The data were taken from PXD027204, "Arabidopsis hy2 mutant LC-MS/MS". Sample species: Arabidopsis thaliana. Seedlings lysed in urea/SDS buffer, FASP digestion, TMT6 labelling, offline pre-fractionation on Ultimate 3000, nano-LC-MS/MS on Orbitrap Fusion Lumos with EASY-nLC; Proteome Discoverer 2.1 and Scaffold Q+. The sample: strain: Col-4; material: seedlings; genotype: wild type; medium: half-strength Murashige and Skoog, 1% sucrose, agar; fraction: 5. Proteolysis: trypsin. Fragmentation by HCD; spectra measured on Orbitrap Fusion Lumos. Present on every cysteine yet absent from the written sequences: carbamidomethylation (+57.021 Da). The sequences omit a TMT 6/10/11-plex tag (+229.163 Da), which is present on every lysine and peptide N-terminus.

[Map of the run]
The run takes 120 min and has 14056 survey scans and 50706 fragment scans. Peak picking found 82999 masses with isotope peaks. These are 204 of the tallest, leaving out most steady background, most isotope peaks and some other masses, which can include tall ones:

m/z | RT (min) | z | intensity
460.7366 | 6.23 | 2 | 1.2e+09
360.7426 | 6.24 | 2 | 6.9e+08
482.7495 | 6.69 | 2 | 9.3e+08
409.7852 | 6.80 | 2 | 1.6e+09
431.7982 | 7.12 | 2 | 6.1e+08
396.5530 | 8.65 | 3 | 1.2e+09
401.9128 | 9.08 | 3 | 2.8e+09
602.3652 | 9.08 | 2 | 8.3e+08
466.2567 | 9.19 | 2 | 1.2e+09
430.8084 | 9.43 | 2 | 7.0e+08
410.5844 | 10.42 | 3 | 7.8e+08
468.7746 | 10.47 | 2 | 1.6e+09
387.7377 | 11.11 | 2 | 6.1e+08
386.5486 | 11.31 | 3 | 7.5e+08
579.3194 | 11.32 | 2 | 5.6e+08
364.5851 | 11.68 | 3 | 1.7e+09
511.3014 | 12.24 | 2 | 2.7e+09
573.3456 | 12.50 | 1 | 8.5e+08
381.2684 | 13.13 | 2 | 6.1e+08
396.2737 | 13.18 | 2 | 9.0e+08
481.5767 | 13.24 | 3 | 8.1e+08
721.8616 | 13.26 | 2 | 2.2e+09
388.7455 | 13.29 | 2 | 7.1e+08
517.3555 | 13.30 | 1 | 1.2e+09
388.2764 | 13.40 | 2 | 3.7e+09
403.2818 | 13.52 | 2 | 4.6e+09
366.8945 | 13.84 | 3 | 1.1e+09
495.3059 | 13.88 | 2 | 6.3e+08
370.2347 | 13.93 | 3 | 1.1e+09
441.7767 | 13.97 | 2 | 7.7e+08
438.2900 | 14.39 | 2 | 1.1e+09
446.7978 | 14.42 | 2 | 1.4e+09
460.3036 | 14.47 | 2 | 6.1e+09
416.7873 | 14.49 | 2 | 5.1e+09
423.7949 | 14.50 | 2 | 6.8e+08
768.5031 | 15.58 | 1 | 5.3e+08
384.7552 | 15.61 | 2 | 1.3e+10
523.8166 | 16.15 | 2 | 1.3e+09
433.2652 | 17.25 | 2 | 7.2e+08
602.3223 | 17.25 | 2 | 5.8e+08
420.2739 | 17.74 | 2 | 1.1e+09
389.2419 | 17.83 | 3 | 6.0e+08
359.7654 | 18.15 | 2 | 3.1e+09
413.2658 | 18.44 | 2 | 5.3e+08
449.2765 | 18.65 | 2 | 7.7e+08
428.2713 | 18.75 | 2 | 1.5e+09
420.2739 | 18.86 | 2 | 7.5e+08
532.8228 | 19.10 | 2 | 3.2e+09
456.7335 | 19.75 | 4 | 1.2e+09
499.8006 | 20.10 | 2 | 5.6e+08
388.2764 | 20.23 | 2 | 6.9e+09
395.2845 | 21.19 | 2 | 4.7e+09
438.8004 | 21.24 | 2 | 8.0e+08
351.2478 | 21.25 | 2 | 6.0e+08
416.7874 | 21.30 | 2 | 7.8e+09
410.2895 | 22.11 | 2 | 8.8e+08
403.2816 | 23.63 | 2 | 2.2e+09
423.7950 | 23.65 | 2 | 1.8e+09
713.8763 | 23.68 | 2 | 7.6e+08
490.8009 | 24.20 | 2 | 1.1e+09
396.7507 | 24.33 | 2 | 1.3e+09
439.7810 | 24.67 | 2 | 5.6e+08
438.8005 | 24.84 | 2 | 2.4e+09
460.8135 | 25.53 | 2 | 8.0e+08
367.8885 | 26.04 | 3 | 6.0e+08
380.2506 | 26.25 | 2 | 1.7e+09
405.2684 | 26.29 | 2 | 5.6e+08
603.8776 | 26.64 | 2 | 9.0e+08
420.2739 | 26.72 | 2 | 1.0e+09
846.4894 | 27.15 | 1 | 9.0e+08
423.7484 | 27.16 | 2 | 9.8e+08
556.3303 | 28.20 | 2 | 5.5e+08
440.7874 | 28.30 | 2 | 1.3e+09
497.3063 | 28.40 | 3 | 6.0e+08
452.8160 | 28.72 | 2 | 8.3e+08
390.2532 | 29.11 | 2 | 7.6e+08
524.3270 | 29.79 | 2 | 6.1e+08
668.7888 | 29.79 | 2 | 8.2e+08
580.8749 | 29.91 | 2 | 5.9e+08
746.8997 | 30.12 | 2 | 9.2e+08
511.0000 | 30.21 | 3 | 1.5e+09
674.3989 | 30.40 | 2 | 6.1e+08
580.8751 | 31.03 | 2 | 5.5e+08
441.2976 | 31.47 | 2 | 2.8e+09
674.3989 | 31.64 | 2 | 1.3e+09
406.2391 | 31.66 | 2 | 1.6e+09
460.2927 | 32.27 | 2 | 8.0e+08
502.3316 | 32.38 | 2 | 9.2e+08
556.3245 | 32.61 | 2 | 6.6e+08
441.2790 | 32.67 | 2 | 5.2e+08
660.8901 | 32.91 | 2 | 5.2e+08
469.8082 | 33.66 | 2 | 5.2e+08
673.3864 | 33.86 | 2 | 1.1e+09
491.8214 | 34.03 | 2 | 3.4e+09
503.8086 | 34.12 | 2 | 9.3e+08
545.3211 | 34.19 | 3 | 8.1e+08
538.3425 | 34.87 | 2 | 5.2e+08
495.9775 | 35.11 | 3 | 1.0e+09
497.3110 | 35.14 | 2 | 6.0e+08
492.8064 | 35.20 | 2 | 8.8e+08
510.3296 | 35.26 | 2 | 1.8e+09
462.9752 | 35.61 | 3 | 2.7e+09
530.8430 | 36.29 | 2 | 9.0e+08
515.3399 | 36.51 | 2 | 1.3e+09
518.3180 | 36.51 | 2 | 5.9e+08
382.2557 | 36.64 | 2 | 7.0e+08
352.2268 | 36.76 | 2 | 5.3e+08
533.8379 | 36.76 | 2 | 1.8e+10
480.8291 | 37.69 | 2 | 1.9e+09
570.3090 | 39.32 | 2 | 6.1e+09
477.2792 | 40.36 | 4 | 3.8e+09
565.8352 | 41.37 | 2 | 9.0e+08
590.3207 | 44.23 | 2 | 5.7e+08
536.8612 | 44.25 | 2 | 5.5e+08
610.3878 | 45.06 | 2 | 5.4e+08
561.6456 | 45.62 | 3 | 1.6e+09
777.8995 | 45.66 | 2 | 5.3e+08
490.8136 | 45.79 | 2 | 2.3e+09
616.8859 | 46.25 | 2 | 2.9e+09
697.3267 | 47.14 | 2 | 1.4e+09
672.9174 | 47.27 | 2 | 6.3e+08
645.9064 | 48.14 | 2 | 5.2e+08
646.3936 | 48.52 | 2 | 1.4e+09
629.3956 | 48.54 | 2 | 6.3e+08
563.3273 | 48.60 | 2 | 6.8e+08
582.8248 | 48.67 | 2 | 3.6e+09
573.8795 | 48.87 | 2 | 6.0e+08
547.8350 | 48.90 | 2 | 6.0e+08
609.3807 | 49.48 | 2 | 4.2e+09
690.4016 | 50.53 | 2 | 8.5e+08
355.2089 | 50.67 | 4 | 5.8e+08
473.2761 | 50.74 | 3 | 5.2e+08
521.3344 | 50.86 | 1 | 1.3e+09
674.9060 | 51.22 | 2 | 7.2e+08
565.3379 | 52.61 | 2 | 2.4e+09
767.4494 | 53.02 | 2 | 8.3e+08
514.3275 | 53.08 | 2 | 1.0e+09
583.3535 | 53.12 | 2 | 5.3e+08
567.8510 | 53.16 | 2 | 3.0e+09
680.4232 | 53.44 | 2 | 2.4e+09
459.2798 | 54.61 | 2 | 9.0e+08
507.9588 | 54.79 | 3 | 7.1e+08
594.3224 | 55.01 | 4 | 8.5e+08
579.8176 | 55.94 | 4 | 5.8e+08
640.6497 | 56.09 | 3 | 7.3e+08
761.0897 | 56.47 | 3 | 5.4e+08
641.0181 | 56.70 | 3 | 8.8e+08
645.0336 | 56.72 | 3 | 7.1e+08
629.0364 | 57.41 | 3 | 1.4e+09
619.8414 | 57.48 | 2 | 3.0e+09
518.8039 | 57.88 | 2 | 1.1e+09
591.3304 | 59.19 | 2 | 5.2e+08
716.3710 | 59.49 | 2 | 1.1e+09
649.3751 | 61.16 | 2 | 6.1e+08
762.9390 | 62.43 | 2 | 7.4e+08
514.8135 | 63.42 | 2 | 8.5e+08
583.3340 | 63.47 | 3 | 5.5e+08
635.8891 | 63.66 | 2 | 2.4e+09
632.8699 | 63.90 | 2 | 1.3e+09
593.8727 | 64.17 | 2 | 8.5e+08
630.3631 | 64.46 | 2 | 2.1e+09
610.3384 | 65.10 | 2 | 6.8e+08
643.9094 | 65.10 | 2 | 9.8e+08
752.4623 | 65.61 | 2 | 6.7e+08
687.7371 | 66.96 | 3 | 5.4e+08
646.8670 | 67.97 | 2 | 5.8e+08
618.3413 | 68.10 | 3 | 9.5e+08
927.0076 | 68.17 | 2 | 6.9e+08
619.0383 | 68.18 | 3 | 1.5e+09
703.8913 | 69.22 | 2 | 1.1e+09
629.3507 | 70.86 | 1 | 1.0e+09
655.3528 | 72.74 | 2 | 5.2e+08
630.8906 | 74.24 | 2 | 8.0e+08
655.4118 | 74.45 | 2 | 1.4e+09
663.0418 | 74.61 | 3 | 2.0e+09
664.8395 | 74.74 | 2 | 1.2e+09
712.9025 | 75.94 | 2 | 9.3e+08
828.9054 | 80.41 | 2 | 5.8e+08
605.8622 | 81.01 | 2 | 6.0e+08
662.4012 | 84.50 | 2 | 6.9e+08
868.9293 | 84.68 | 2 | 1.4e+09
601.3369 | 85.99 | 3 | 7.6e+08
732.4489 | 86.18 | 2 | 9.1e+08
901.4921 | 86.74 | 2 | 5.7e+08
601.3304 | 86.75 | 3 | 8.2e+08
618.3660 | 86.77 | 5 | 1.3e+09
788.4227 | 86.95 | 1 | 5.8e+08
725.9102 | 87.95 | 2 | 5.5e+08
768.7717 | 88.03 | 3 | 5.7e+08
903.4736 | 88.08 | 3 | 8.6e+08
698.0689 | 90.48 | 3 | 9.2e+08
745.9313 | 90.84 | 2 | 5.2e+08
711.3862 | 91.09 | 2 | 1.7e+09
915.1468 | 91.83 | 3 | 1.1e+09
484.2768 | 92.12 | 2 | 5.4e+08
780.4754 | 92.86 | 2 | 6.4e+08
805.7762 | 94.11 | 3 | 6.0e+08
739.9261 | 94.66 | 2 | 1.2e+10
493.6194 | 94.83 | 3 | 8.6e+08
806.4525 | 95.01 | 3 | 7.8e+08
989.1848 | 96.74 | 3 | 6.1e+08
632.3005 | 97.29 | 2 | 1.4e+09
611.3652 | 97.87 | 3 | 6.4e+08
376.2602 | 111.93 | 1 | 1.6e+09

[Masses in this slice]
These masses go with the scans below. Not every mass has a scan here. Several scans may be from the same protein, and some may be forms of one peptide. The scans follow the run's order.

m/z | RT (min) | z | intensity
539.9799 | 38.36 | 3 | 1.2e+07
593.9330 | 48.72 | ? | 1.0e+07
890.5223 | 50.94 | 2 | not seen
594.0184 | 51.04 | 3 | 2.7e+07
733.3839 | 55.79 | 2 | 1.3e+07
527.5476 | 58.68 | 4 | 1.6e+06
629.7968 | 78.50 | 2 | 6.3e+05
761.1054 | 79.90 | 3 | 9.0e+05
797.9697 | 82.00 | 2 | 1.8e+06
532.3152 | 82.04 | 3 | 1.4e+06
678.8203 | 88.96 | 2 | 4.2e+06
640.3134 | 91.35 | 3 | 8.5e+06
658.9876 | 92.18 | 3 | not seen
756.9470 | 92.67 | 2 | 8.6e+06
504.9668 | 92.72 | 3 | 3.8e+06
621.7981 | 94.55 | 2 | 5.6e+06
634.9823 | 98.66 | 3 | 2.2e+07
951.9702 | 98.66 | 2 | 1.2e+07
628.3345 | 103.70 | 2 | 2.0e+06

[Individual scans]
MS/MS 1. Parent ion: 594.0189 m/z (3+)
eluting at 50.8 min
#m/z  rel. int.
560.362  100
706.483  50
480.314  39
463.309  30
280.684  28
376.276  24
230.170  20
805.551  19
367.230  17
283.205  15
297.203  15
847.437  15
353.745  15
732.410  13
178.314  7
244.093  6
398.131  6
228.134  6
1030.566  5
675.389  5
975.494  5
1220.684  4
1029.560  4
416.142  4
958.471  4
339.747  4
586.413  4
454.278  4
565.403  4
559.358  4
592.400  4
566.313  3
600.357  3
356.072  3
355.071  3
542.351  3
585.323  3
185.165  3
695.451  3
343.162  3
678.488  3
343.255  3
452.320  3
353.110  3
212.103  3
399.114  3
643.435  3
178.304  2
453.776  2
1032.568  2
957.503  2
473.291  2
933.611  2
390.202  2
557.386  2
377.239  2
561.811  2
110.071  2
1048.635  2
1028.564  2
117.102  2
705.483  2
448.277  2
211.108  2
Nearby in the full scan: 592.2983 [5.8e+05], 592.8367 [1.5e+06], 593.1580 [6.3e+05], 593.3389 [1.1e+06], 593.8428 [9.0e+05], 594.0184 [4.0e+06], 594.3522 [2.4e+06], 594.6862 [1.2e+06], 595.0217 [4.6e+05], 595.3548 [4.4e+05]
What each peak is: 376.276 [y1] | 463.309 [y2] | 560.362 [y3] | 280.684 [y3++] | 675.389 [y4] | 732.410 [y5] | 847.437 [y6] | 975.494 [y7] | 367.230 [b1] | 480.314 [b2] | 297.203 [b3++] | 706.483 [b4] | 353.745 [b4++] | 805.551 [b5] | 933.611 [b6] | 1048.635 [b7] | 1220.684 [b9] | 542.351 [y3-H2O] | 958.471 [y7-NH3] | 585.323 [y9-H2O++] | 452.320 [a2] | 565.403 [a3] | 678.488 [a4] | 228.134 [VQ internal] | 244.093 [QD internal] | 343.162 [VQD internal] | 416.142 [QDGD internal] | 110.071 [imm H] | 230.170 [intact tag]
Possible identities:
#1 HLIIVQDGDPSK [near certain]

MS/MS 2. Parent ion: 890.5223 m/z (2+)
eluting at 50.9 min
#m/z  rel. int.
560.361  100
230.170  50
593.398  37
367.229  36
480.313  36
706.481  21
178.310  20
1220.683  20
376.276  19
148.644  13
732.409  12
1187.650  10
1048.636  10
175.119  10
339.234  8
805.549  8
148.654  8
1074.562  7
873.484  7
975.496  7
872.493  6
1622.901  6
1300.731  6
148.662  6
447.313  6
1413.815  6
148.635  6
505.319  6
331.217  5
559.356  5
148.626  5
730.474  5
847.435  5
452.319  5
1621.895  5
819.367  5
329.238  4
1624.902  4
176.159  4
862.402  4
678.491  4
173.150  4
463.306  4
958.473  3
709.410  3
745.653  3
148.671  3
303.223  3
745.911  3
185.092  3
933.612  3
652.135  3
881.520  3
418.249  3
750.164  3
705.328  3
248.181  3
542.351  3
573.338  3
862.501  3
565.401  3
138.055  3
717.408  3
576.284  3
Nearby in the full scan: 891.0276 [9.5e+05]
The same neutral mass as scan 1, at another charge and at about the same time. The peaks in common include scan 1's b7, b9, y1, y2, y3, y5, y6 and y7.
What each peak is: 376.276 [y1] | 463.306 [y2] | 560.361 [y3] | 732.409 [y5] | 847.435 [y6] | 975.496 [y7] | 1074.562 [y8] | 1187.650 [y9] | 1300.731 [y10] | 1413.815 [y11] | 367.229 [b1] | 480.313 [b2] | 593.398 [b3] | 706.481 [b4] | 805.549 [b5] | 933.612 [b6] | 1048.636 [b7] | 1220.683 [b9] | 542.351 [y3-H2O] | 958.473 [y7-NH3] | 339.234 [a1] | 452.319 [a2] | 565.401 [a3] | 678.491 [a4] | 881.520 [precursor-H2O++] | 185.092 [PS internal] | 230.170 [intact tag]
Possible identities:
#1 HLIIVQDGDPSK [near certain]

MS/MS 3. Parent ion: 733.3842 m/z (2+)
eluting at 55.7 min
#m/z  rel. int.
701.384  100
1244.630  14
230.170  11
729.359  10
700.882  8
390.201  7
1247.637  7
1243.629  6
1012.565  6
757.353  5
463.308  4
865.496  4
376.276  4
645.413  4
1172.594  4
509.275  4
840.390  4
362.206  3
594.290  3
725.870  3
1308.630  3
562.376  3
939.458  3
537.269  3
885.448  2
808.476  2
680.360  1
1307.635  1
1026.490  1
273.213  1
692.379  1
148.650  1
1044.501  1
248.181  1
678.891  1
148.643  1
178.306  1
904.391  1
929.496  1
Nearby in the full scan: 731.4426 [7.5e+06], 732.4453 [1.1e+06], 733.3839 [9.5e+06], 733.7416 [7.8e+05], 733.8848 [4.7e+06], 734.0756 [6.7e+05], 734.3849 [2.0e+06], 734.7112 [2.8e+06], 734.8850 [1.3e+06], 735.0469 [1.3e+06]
What each peak is: 376.276 [y1] | 463.308 [y2] | 562.376 [y3] | 929.496 [y6] | 390.201 [b1] | 537.269 [b2] | 594.290 [b3] | 757.353 [b4] | 904.391 [b5] | 645.413 [y4-CH4SO] | 692.379 [y4-NH3] | 808.476 [y5-CH4SO] | 865.496 [y6-CH4SO] | 1012.565 [y7-CH4SO] | 840.390 [b5-CH4SO] | 939.458 [b6-CH4SO] | 1026.490 [b7-CH4SO] | 362.206 [a1] | 509.275 [a2] | 729.359 [a4] | 701.384 [precursor-CH4SO++] | 230.170 [intact tag]
Possible identities:
#1 CFGYM[Oxidation]VSK [near certain]

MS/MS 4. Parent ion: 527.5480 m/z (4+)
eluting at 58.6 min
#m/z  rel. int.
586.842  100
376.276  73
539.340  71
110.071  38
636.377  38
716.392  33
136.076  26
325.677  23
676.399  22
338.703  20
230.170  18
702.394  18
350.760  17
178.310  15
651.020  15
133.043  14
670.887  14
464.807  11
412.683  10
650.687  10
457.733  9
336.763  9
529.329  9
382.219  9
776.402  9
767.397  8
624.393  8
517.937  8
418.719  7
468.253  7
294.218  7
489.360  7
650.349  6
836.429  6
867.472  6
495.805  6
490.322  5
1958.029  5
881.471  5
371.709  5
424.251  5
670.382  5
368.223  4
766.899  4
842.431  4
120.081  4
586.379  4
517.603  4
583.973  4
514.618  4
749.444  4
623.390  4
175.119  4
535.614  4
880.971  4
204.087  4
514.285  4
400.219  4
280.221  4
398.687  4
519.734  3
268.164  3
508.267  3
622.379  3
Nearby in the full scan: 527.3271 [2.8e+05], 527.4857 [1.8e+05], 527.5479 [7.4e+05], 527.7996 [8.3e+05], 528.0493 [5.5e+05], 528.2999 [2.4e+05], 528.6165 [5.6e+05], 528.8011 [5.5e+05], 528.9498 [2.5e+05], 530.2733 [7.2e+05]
What each peak is: 376.276 [y1] | 539.340 [y2] | 676.399 [y3] | 338.703 [y3++] | 836.429 [y4] | 418.719 [y4++] | 468.253 [y5++] | 294.218 [b1++] | 350.760 [b2++] | 464.807 [b4++] | 529.329 [b5++] | 586.842 [b6++] | 636.377 [b7++] | 716.392 [b8++] | 776.402 [b9-NH3++] | 110.071 [imm H] | 133.043 [imm C(cam)] | 136.076 [imm Y] | 230.170 [intact tag]
Possible identities:
#1 KLPMEDVCHYK [near certain]

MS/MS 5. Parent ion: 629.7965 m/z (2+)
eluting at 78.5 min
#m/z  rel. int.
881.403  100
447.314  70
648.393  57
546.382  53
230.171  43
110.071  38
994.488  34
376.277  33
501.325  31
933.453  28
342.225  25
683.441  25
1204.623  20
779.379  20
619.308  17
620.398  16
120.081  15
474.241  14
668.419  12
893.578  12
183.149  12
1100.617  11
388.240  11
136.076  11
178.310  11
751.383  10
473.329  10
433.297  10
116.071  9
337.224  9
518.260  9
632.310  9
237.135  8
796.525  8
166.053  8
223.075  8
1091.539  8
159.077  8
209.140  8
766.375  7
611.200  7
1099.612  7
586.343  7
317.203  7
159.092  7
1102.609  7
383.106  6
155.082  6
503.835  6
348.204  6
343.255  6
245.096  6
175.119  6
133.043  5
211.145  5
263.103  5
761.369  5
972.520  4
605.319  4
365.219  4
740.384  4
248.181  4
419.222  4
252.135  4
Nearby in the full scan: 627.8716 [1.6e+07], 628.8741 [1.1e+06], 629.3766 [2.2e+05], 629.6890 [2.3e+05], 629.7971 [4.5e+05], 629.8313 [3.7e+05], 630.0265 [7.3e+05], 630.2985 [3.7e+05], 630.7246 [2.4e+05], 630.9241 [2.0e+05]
What each peak is: 166.053 [y1] | 223.075 [y2] | 383.106 [y3] | 611.200 [y5] | 388.240 [b2] | 501.325 [b3] | 648.393 [b4] | 159.077 [y2-CH4SO] | 473.329 [a3] | 620.398 [a4] | 120.081 [imm F] | 133.043 [imm C(cam)] | 230.171 [intact tag]
Possible identities:
#1 GTLFPMCGM[Oxidation] [near certain]

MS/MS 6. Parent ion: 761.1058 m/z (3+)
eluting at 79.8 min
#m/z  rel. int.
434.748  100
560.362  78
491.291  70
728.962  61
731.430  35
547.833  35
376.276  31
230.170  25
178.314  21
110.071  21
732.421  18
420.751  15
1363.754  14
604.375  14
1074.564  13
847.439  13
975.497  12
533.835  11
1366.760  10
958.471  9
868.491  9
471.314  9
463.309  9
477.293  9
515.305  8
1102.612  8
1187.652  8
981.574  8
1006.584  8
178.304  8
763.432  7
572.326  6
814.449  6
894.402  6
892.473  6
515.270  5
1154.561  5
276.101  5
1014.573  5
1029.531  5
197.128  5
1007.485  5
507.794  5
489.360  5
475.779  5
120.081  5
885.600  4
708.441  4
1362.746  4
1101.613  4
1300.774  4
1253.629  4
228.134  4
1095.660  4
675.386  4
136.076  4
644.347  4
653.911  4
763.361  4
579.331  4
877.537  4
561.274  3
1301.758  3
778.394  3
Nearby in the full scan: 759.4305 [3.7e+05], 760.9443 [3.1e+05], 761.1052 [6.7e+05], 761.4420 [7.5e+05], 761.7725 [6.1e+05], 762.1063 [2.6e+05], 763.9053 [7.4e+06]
Compared with scan 1, the neutral mass is about 501.26 Da heavier. Shared peaks include that scan's y1, y2, y3, y4, y6 and y7. Shifted by that mass, divided by the ion's charge: that scan's b1 to 868.491 (b5 here), b2 to 981.574 (b6 here), b3++ to 547.833 (b7++ here), b4++ to 604.375 (b8++ here).
What each peak is: 376.276 [y1] | 463.309 [y2] | 560.362 [y3] | 675.386 [y4] | 847.439 [y6] | 975.497 [y7] | 1074.564 [y8] | 1187.652 [y9] | 471.314 [b2] | 731.430 [b4] | 868.491 [b5] | 434.748 [b5++] | 981.574 [b6] | 491.291 [b6++] | 547.833 [b7++] | 604.375 [b8++] | 653.911 [b9++] | 958.471 [y7-NH3] | 228.134 [VQ internal] | 110.071 [imm H] | 136.076 [imm Y] | 230.170 [intact tag]
Possible identities:
#1 LQPYHLIIVQDGDPSK [near certain]

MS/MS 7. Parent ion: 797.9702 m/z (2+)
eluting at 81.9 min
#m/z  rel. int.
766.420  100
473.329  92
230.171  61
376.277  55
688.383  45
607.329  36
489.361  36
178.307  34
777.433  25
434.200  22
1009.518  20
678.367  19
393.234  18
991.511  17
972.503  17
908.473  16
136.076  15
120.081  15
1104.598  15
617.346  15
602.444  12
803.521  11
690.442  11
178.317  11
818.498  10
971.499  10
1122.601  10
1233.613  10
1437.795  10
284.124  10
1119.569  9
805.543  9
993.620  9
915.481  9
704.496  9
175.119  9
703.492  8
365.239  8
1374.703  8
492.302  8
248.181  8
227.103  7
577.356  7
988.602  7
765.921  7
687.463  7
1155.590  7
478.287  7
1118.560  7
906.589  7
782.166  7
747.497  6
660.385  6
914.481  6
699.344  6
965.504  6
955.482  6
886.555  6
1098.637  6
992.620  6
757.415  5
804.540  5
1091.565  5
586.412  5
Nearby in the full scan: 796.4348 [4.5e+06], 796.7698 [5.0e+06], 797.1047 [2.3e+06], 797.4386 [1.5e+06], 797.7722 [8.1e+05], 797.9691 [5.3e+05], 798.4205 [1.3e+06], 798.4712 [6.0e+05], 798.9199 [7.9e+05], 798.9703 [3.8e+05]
What each peak is: 376.277 [y1] | 473.329 [y2] | 586.412 [y3] | 687.463 [y4] | 818.498 [y5] | 988.602 [y7] | 393.234 [b1] | 492.302 [b2] | 607.329 [b3] | 678.367 [b4] | 777.433 [b5] | 908.473 [b6] | 1009.518 [b7] | 1122.601 [b8] | 991.511 [b7-H2O] | 1104.598 [b8-H2O] | 365.239 [a1] | 136.076 [imm Y] | 230.171 [intact tag]
Possible identities:
#1 YVDAVMTIPK [near certain]
Apparently also in the isolation window: TQGTAPEGFNYSTTTLLK (3+, m/z 796.44): 489.361 [y2] | 602.444 [y3] | 617.346 [b4] | 688.383 [b5] | 703.492 [y4] | 804.540 [y5] | 914.481 [b7] | 971.499 [b8] | 992.620 [y7]

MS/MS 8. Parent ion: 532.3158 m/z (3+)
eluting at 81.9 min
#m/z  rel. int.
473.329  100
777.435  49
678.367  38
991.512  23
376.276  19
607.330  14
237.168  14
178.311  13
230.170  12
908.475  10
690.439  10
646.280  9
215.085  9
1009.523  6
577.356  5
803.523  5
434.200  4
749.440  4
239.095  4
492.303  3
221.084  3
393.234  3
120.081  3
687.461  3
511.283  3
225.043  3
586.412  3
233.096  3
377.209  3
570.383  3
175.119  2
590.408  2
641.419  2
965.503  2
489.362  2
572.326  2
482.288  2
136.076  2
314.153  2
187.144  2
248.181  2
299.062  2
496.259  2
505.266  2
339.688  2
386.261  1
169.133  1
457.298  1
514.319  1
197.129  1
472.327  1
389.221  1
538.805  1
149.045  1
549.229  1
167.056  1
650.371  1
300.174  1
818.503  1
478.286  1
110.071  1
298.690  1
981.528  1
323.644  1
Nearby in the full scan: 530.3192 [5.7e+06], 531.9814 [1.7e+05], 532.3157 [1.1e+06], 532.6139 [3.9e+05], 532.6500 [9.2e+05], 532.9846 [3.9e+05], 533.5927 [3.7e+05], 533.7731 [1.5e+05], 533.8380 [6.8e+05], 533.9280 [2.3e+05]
The same neutral mass as scan 7, at another charge and at about the same time. The peaks in common include scan 7's b5, b6, b7, y1, y2, y3, y4 and y5.
What each peak is: 376.276 [y1] | 473.329 [y2] | 237.168 [y2++] | 586.412 [y3] | 687.461 [y4] | 818.503 [y5] | 393.234 [b1] | 492.303 [b2] | 607.330 [b3] | 678.367 [b4] | 777.435 [b5] | 908.475 [b6] | 1009.523 [b7] | 991.512 [b7-H2O] | 650.371 [a4] | 749.440 [a5] | 981.528 [a7] | 215.085 [MT-H2O internal] | 233.096 [MT internal] | 136.076 [imm Y] | 230.170 [intact tag]
Possible identities:
#1 YVDAVMTIPK [near certain]

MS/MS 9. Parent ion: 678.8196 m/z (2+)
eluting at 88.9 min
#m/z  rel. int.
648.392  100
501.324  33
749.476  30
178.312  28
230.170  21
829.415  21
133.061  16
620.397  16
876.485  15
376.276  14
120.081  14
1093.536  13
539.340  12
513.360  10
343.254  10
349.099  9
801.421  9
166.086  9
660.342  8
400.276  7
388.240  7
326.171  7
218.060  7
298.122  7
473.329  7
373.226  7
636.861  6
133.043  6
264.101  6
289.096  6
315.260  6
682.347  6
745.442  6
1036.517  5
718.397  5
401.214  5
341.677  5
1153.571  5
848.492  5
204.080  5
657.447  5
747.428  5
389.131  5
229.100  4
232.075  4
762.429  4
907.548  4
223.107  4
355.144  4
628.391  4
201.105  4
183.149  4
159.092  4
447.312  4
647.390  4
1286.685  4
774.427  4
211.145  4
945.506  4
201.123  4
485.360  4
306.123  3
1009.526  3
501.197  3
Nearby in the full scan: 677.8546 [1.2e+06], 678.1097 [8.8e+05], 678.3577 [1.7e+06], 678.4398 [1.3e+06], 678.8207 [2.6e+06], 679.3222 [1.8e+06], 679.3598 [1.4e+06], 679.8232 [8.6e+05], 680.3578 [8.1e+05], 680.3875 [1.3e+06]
Relative to scan 5, this peptide measures about 98.05 Da heavier. Shared peaks include that scan's b2, b3 and b4. Moved by the same mass: scan 5's y1 to 264.101 (y2 here).
What each peak is: 133.061 [y1] | 264.101 [y2] | 388.240 [b2] | 501.324 [b3] | 648.392 [b4] | 745.442 [b5] | 876.485 [b6] | 1036.517 [b7] | 1093.536 [b8] | 473.329 [a3] | 620.397 [a4] | 848.492 [a6] | 349.099 [MCG internal] | 389.131 [PMC internal] | 120.081 [imm F] | 133.043 [imm C(cam)] | 230.170 [intact tag]
Possible identities:
#1 GTLFPMCGMN [near certain]

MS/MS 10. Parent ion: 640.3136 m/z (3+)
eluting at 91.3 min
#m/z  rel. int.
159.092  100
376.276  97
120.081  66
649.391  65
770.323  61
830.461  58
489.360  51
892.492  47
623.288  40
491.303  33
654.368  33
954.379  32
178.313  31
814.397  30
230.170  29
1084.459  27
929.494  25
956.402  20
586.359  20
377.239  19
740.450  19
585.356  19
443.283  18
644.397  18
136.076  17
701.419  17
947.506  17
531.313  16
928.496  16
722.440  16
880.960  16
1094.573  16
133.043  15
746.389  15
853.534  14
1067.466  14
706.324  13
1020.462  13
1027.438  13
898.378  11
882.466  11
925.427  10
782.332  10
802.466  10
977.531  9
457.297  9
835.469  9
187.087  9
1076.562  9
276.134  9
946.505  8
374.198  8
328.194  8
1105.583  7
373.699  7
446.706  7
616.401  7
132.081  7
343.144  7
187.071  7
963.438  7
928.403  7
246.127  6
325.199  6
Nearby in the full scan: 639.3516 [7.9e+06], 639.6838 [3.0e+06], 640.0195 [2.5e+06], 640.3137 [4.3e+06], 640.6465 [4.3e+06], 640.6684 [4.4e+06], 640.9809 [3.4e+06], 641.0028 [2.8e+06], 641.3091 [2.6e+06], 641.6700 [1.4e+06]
What each peak is: 376.276 [y1] | 489.360 [y2] | 649.391 [y3] | 325.199 [y3++] | 835.469 [y4] | 892.492 [y5] | 623.288 [b3] | 770.323 [b4] | 956.402 [b5] | 1027.438 [b6] | 1084.459 [b7] | 946.505 [y6-NH3] | 706.324 [b4-CH4SO] | 963.438 [b6-CH4SO] | 1020.462 [b7-CH4SO] | 928.403 [a5] | 133.043 [imm C(cam)] | 136.076 [imm Y] | 159.092 [imm W] | 230.170 [intact tag]
Possible identities:
#1 YDDM[Oxidation]WAGWCIK [near certain]
Apparently also in the isolation window: FPGIGEFQCYDK (3+, m/z 640.33): 491.303 [y2] | 531.313 [b3] | 644.397 [b4] | 654.368 [y3] | 701.419 [b5] | 814.397 [y4] | 830.461 [b6] | 977.531 [b7] | 1105.583 [b8]

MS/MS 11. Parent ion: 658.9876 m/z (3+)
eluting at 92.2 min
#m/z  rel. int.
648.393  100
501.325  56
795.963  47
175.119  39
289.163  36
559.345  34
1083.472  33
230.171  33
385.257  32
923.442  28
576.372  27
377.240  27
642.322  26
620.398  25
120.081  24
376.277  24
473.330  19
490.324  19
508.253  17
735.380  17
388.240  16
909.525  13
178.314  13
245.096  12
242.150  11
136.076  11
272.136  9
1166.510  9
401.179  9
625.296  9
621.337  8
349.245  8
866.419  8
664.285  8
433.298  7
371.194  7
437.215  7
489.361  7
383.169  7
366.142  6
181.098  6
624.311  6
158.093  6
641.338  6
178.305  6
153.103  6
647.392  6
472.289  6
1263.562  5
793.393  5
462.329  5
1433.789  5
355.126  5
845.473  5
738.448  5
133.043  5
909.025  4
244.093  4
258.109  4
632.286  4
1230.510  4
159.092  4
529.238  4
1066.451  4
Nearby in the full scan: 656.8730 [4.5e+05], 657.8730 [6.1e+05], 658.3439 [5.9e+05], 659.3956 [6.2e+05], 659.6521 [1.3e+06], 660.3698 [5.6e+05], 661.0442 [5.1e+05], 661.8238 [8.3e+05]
Against scan 5, this peptide measures about 716.36 Da heavier. The peaks in common include that scan's b2, b3 and b4.
What each peak is: 175.119 [y1] | 437.215 [y3] | 508.253 [y4] | 621.337 [y5] | 735.380 [y6] | 866.419 [y7] | 923.442 [y8] | 1083.472 [y9] | 1230.510 [y10] | 664.285 [y11++] | 388.240 [b2] | 501.325 [b3] | 648.393 [b4] | 158.093 [y1-NH3] | 272.136 [y2-H2O] | 1066.451 [y9-NH3] | 1166.510 [y10-CH4SO] | 1263.562 [y11-CH4SO] | 632.286 [y11-CH4SO++] | 473.330 [a3] | 620.398 [a4] | 245.096 [PM[Oxidation] internal] | 120.081 [imm F] | 133.043 [imm C(cam)] | 230.171 [intact tag]
Possible identities:
#1 GTLFPM[Oxidation]CGMNLAFDR [near certain]

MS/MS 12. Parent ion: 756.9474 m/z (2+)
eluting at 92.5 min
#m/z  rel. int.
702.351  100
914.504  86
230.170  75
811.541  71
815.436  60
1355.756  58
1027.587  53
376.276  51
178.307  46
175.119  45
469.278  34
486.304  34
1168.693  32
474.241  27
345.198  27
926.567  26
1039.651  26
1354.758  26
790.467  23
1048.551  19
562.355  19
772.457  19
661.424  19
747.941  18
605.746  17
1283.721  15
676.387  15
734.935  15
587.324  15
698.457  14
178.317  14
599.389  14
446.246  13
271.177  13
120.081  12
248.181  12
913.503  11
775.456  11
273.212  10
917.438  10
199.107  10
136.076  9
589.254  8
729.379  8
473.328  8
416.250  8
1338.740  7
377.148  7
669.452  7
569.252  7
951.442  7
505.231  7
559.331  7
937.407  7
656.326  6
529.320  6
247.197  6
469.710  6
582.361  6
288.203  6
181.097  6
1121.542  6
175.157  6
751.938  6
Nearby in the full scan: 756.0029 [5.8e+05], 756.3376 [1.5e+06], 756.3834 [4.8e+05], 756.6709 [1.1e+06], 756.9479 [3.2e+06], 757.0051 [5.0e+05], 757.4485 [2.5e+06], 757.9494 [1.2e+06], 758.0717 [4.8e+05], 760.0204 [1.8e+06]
What each peak is: 175.119 [y1] | 288.203 [y2] | 486.304 [y4] | 599.389 [y5] | 698.457 [y6] | 811.541 [y7] | 926.567 [y8] | 1039.651 [y9] | 1168.693 [y10] | 345.198 [b1] | 474.241 [b2] | 587.324 [b3] | 702.351 [b4] | 815.436 [b5] | 914.504 [b6] | 1027.587 [b7] | 271.177 [y2-NH3] | 469.278 [y4-NH3] | 582.361 [y5-NH3] | 446.246 [a2] | 559.331 [a3] | 747.941 [precursor-H2O++] | 181.097 [PT-H2O internal] | 199.107 [PT internal] | 230.170 [intact tag]
Possible identities:
#1 DELDIVIPTIR [near certain]

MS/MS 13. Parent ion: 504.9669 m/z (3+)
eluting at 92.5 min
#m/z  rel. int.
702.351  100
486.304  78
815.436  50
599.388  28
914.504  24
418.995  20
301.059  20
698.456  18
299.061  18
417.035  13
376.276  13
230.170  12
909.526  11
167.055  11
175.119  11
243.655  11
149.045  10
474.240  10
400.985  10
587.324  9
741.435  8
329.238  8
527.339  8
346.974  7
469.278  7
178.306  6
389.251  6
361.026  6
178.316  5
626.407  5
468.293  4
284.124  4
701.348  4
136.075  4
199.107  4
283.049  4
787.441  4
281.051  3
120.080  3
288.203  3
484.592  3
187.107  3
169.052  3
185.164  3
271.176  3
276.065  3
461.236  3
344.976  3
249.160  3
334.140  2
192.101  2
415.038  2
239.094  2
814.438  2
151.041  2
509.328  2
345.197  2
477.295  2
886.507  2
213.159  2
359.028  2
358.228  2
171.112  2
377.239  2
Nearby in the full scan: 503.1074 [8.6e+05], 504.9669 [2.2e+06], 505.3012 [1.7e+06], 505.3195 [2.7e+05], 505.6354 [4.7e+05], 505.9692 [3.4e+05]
The same neutral mass as scan 12, in a different charge state and at about the same time. The peaks in common include that scan's b4, b5, b6, y1, y2, y4, y5 and y6.
What each peak is: 175.119 [y1] | 288.203 [y2] | 389.251 [y3] | 486.304 [y4] | 243.655 [y4++] | 599.388 [y5] | 698.456 [y6] | 345.197 [b1] | 474.240 [b2] | 587.324 [b3] | 702.351 [b4] | 815.436 [b5] | 914.504 [b6] | 271.176 [y2-NH3] | 468.293 [y4-H2O] | 469.278 [y4-NH3] | 787.441 [a5] | 886.507 [a6] | 171.112 [PT-CO internal] | 185.164 [IV-CO internal] | 199.107 [PT internal] | 213.159 [IV internal] | 230.170 [intact tag]
Possible identities:
#1 DELDIVIPTIR [near certain]

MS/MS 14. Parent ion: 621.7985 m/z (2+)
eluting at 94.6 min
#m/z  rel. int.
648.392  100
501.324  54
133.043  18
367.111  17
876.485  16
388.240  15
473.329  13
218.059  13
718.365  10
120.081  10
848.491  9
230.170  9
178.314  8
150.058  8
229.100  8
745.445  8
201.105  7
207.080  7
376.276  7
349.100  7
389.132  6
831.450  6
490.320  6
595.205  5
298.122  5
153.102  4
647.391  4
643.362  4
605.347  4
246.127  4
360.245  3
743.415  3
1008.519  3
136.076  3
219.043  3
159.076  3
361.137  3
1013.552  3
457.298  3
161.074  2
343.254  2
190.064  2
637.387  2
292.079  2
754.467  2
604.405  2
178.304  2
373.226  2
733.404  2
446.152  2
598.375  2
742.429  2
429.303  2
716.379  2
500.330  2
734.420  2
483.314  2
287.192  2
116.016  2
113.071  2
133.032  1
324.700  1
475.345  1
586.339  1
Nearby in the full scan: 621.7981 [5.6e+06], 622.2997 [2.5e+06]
Compared with scan 5, this peptide measures about 16.00 Da lighter. Shared peaks include scan 5's b2, b3 and b4. Shifted by that mass: scan 5's y1 to 150.058, y2 to 207.080, y3 to 367.111, y5 to 595.205.
What each peak is: 150.058 [y1] | 207.080 [y2] | 367.111 [y3] | 595.205 [y5] | 287.192 [b1] | 388.240 [b2] | 501.324 [b3] | 648.392 [b4] | 745.445 [b5] | 876.485 [b6] | 349.100 [y3-H2O] | 483.314 [b3-H2O] | 360.245 [a2] | 473.329 [a3] | 848.491 [a6] | 190.064 [CG-CO internal] | 201.105 [PM-CO internal] | 218.059 [CG internal] | 229.100 [PM internal] | 292.079 [MC internal] | 389.132 [PMC internal] | 446.152 [PMCG internal] | 120.081 [imm F] | 133.043 [imm C(cam)] | 230.170 [intact tag]
Possible identities:
#1 GTLFPMCGM [near certain]

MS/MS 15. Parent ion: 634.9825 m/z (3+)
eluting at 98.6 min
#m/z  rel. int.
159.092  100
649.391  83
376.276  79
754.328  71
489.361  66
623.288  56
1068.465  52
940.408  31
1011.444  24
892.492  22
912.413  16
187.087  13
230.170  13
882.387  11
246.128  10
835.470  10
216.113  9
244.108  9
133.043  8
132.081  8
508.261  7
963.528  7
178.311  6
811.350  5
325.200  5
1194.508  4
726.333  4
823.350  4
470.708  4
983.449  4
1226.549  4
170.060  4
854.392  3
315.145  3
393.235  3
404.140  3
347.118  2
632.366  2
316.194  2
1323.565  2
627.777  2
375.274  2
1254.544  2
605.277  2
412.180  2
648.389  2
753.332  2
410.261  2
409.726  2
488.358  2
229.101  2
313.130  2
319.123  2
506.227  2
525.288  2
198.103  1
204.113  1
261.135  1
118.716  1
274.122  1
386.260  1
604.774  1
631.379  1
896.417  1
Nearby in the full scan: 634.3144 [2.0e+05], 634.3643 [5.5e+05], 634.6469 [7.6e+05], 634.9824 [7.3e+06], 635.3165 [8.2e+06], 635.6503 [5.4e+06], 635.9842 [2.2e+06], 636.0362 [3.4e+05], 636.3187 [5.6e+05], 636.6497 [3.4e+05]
Compared with scan 10, the neutral mass is about 15.99 Da lighter. Shared peaks include scan 10's b3, y1, y2, y3, y3++, y4 and y5. Moved by the same mass: scan 10's b4 to 754.328, b5 to 940.408, b6 to 1011.444, b7 to 1068.465.
What each peak is: 376.276 [y1] | 489.361 [y2] | 649.391 [y3] | 325.200 [y3++] | 835.470 [y4] | 892.492 [y5] | 963.528 [y6] | 393.235 [b1] | 508.261 [b2] | 623.288 [b3] | 754.328 [b4] | 940.408 [b5] | 1011.444 [b6] | 1068.465 [b7] | 1254.544 [b8] | 631.379 [y3-H2O] | 632.366 [y3-NH3] | 409.726 [y4-NH3++] | 605.277 [b3-H2O] | 726.333 [a4] | 912.413 [a5] | 983.449 [a6] | 1226.549 [a8] | 216.113 [GW-CO internal] | 244.108 [GW internal] | 246.128 [CI-CO internal] | 274.122 [CI internal] | 315.145 [WAG internal] | 319.123 [WC-CO internal] | 347.118 [WC internal] | 404.140 [GWC internal] | 133.043 [imm C(cam)] | 159.092 [imm W] | 230.170 [intact tag]
Possible identities:
#1 YDDMWAGWCIK [near certain]

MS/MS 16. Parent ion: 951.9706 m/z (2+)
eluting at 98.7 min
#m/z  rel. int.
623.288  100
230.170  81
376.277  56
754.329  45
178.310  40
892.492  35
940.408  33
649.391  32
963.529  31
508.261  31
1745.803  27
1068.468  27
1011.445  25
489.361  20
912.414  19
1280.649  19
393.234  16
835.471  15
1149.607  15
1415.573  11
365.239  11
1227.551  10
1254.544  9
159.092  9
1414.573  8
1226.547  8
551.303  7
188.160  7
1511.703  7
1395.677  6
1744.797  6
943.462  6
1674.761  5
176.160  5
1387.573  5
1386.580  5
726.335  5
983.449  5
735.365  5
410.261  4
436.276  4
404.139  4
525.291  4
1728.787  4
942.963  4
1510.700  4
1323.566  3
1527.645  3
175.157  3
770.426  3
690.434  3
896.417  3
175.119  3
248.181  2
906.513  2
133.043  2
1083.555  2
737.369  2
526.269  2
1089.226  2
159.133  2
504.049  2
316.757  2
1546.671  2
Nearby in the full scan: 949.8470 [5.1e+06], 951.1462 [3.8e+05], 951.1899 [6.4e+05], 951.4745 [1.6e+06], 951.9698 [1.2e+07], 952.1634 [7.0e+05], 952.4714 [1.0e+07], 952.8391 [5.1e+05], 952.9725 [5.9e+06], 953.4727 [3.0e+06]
The same neutral mass as scan 15, in a different charge state and at about the same time. The peaks in common include scan 15's b7, b8, y1, y2, y3, y4, y5 and y6.
What each peak is: 376.277 [y1] | 489.361 [y2] | 649.391 [y3] | 835.471 [y4] | 892.492 [y5] | 963.529 [y6] | 1149.607 [y7] | 1280.649 [y8] | 1395.677 [y9] | 1510.700 [y10] | 393.234 [b1] | 508.261 [b2] | 623.288 [b3] | 754.329 [b4] | 940.408 [b5] | 1011.445 [b6] | 1068.468 [b7] | 1254.544 [b8] | 1414.573 [b9] | 365.239 [a1] | 726.335 [a4] | 912.414 [a5] | 983.449 [a6] | 1226.547 [a8] | 1386.580 [a9] | 942.963 [precursor-H2O++] | 943.462 [precursor-NH3++] | 404.139 [GWC internal] | 133.043 [imm C(cam)] | 159.092 [imm W] | 230.170 [intact tag] | 1227.551 [a8 M+1] | 1387.573 [a9 M+1] | 1415.573 [b9 M+1]
Possible identities:
#1 YDDMWAGWCIK [near certain]

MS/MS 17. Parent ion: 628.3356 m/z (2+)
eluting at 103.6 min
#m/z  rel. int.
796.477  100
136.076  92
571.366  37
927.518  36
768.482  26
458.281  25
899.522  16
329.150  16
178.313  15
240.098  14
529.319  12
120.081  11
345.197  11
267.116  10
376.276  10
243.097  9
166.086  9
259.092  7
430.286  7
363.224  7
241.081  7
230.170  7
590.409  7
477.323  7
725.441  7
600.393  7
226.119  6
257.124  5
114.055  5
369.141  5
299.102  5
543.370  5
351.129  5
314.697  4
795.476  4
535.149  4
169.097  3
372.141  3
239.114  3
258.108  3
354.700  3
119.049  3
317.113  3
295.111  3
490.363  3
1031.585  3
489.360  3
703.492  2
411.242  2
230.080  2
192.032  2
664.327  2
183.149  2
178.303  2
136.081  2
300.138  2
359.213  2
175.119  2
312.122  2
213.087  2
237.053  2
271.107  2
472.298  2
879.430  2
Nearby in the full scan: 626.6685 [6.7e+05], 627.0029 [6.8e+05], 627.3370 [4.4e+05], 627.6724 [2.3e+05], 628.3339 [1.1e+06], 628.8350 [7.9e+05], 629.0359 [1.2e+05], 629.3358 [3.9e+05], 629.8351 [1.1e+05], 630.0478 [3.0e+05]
What each peak is: 166.086 [y1] | 329.150 [y2] | 345.197 [b1] | 458.281 [b2] | 571.366 [b3] | 725.441 [b5] | 796.477 [b6] | 927.518 [b7] | 430.286 [a2] | 543.370 [a3] | 768.482 [a6] | 899.522 [a7] | 169.097 [PA internal] | 226.119 [GPA internal] | 267.116 [MY-CO internal] | 295.111 [MY internal] | 300.138 [PAM internal] | 120.081 [imm F] | 136.076 [imm Y] | 230.170 [intact tag]
Possible identities:
#1 DLIGPAMYF [near certain]

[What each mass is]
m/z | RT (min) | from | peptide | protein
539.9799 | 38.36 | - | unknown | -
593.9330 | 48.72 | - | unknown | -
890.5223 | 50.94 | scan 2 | HLIIVQDGDPSK | RGP2 (or a close relative)
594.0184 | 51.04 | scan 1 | HLIIVQDGDPSK | RGP2 (or a close relative)
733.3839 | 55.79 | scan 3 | CFGYM[Oxidation]VSK | RGP2 (or a close relative)
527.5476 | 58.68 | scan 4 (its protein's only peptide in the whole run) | KLPMEDVCHYK | KAPP (rests on one peptide)
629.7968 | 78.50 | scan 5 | GTLFPMCGM[Oxidation] | RGP2 (or a close relative)
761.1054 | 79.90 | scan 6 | LQPYHLIIVQDGDPSK | RGP2 (or a close relative)
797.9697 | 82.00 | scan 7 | YVDAVMTIPK | RGP2 (or a close relative)
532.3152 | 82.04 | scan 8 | YVDAVMTIPK | RGP2 (or a close relative)
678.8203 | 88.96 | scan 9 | GTLFPMCGMN | RGP2 (or a close relative)
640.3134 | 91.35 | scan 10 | YDDM[Oxidation]WAGWCIK | RGP2 (or a close relative)
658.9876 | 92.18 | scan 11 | GTLFPM[Oxidation]CGMNLAFDR | RGP2 (or a close relative)
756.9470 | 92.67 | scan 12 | DELDIVIPTIR | RGP2 (or a close relative)
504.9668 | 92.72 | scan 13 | DELDIVIPTIR | RGP2 (or a close relative)
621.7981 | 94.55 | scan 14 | GTLFPMCGM | RGP2 (or a close relative)
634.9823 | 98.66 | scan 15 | YDDMWAGWCIK | RGP2 (or a close relative)
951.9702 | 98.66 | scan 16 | YDDMWAGWCIK | RGP2 (or a close relative)
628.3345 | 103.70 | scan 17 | DLIGPAMYF | RGP2

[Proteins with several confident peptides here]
- Scans 1, 2, 3, 5, 6, 7, 8, 9, 10, 11, 12, 13, 14, 15, 16 and 17: 10 peptides of UDP-arabinopyranose mutase 2 (RGP2, Q9LFW1). These scans cover residues 20-30, 42-57, 95-102, 199-232 and 244-254 of its 360 residues. 9 of the peptides could also come from a close relative.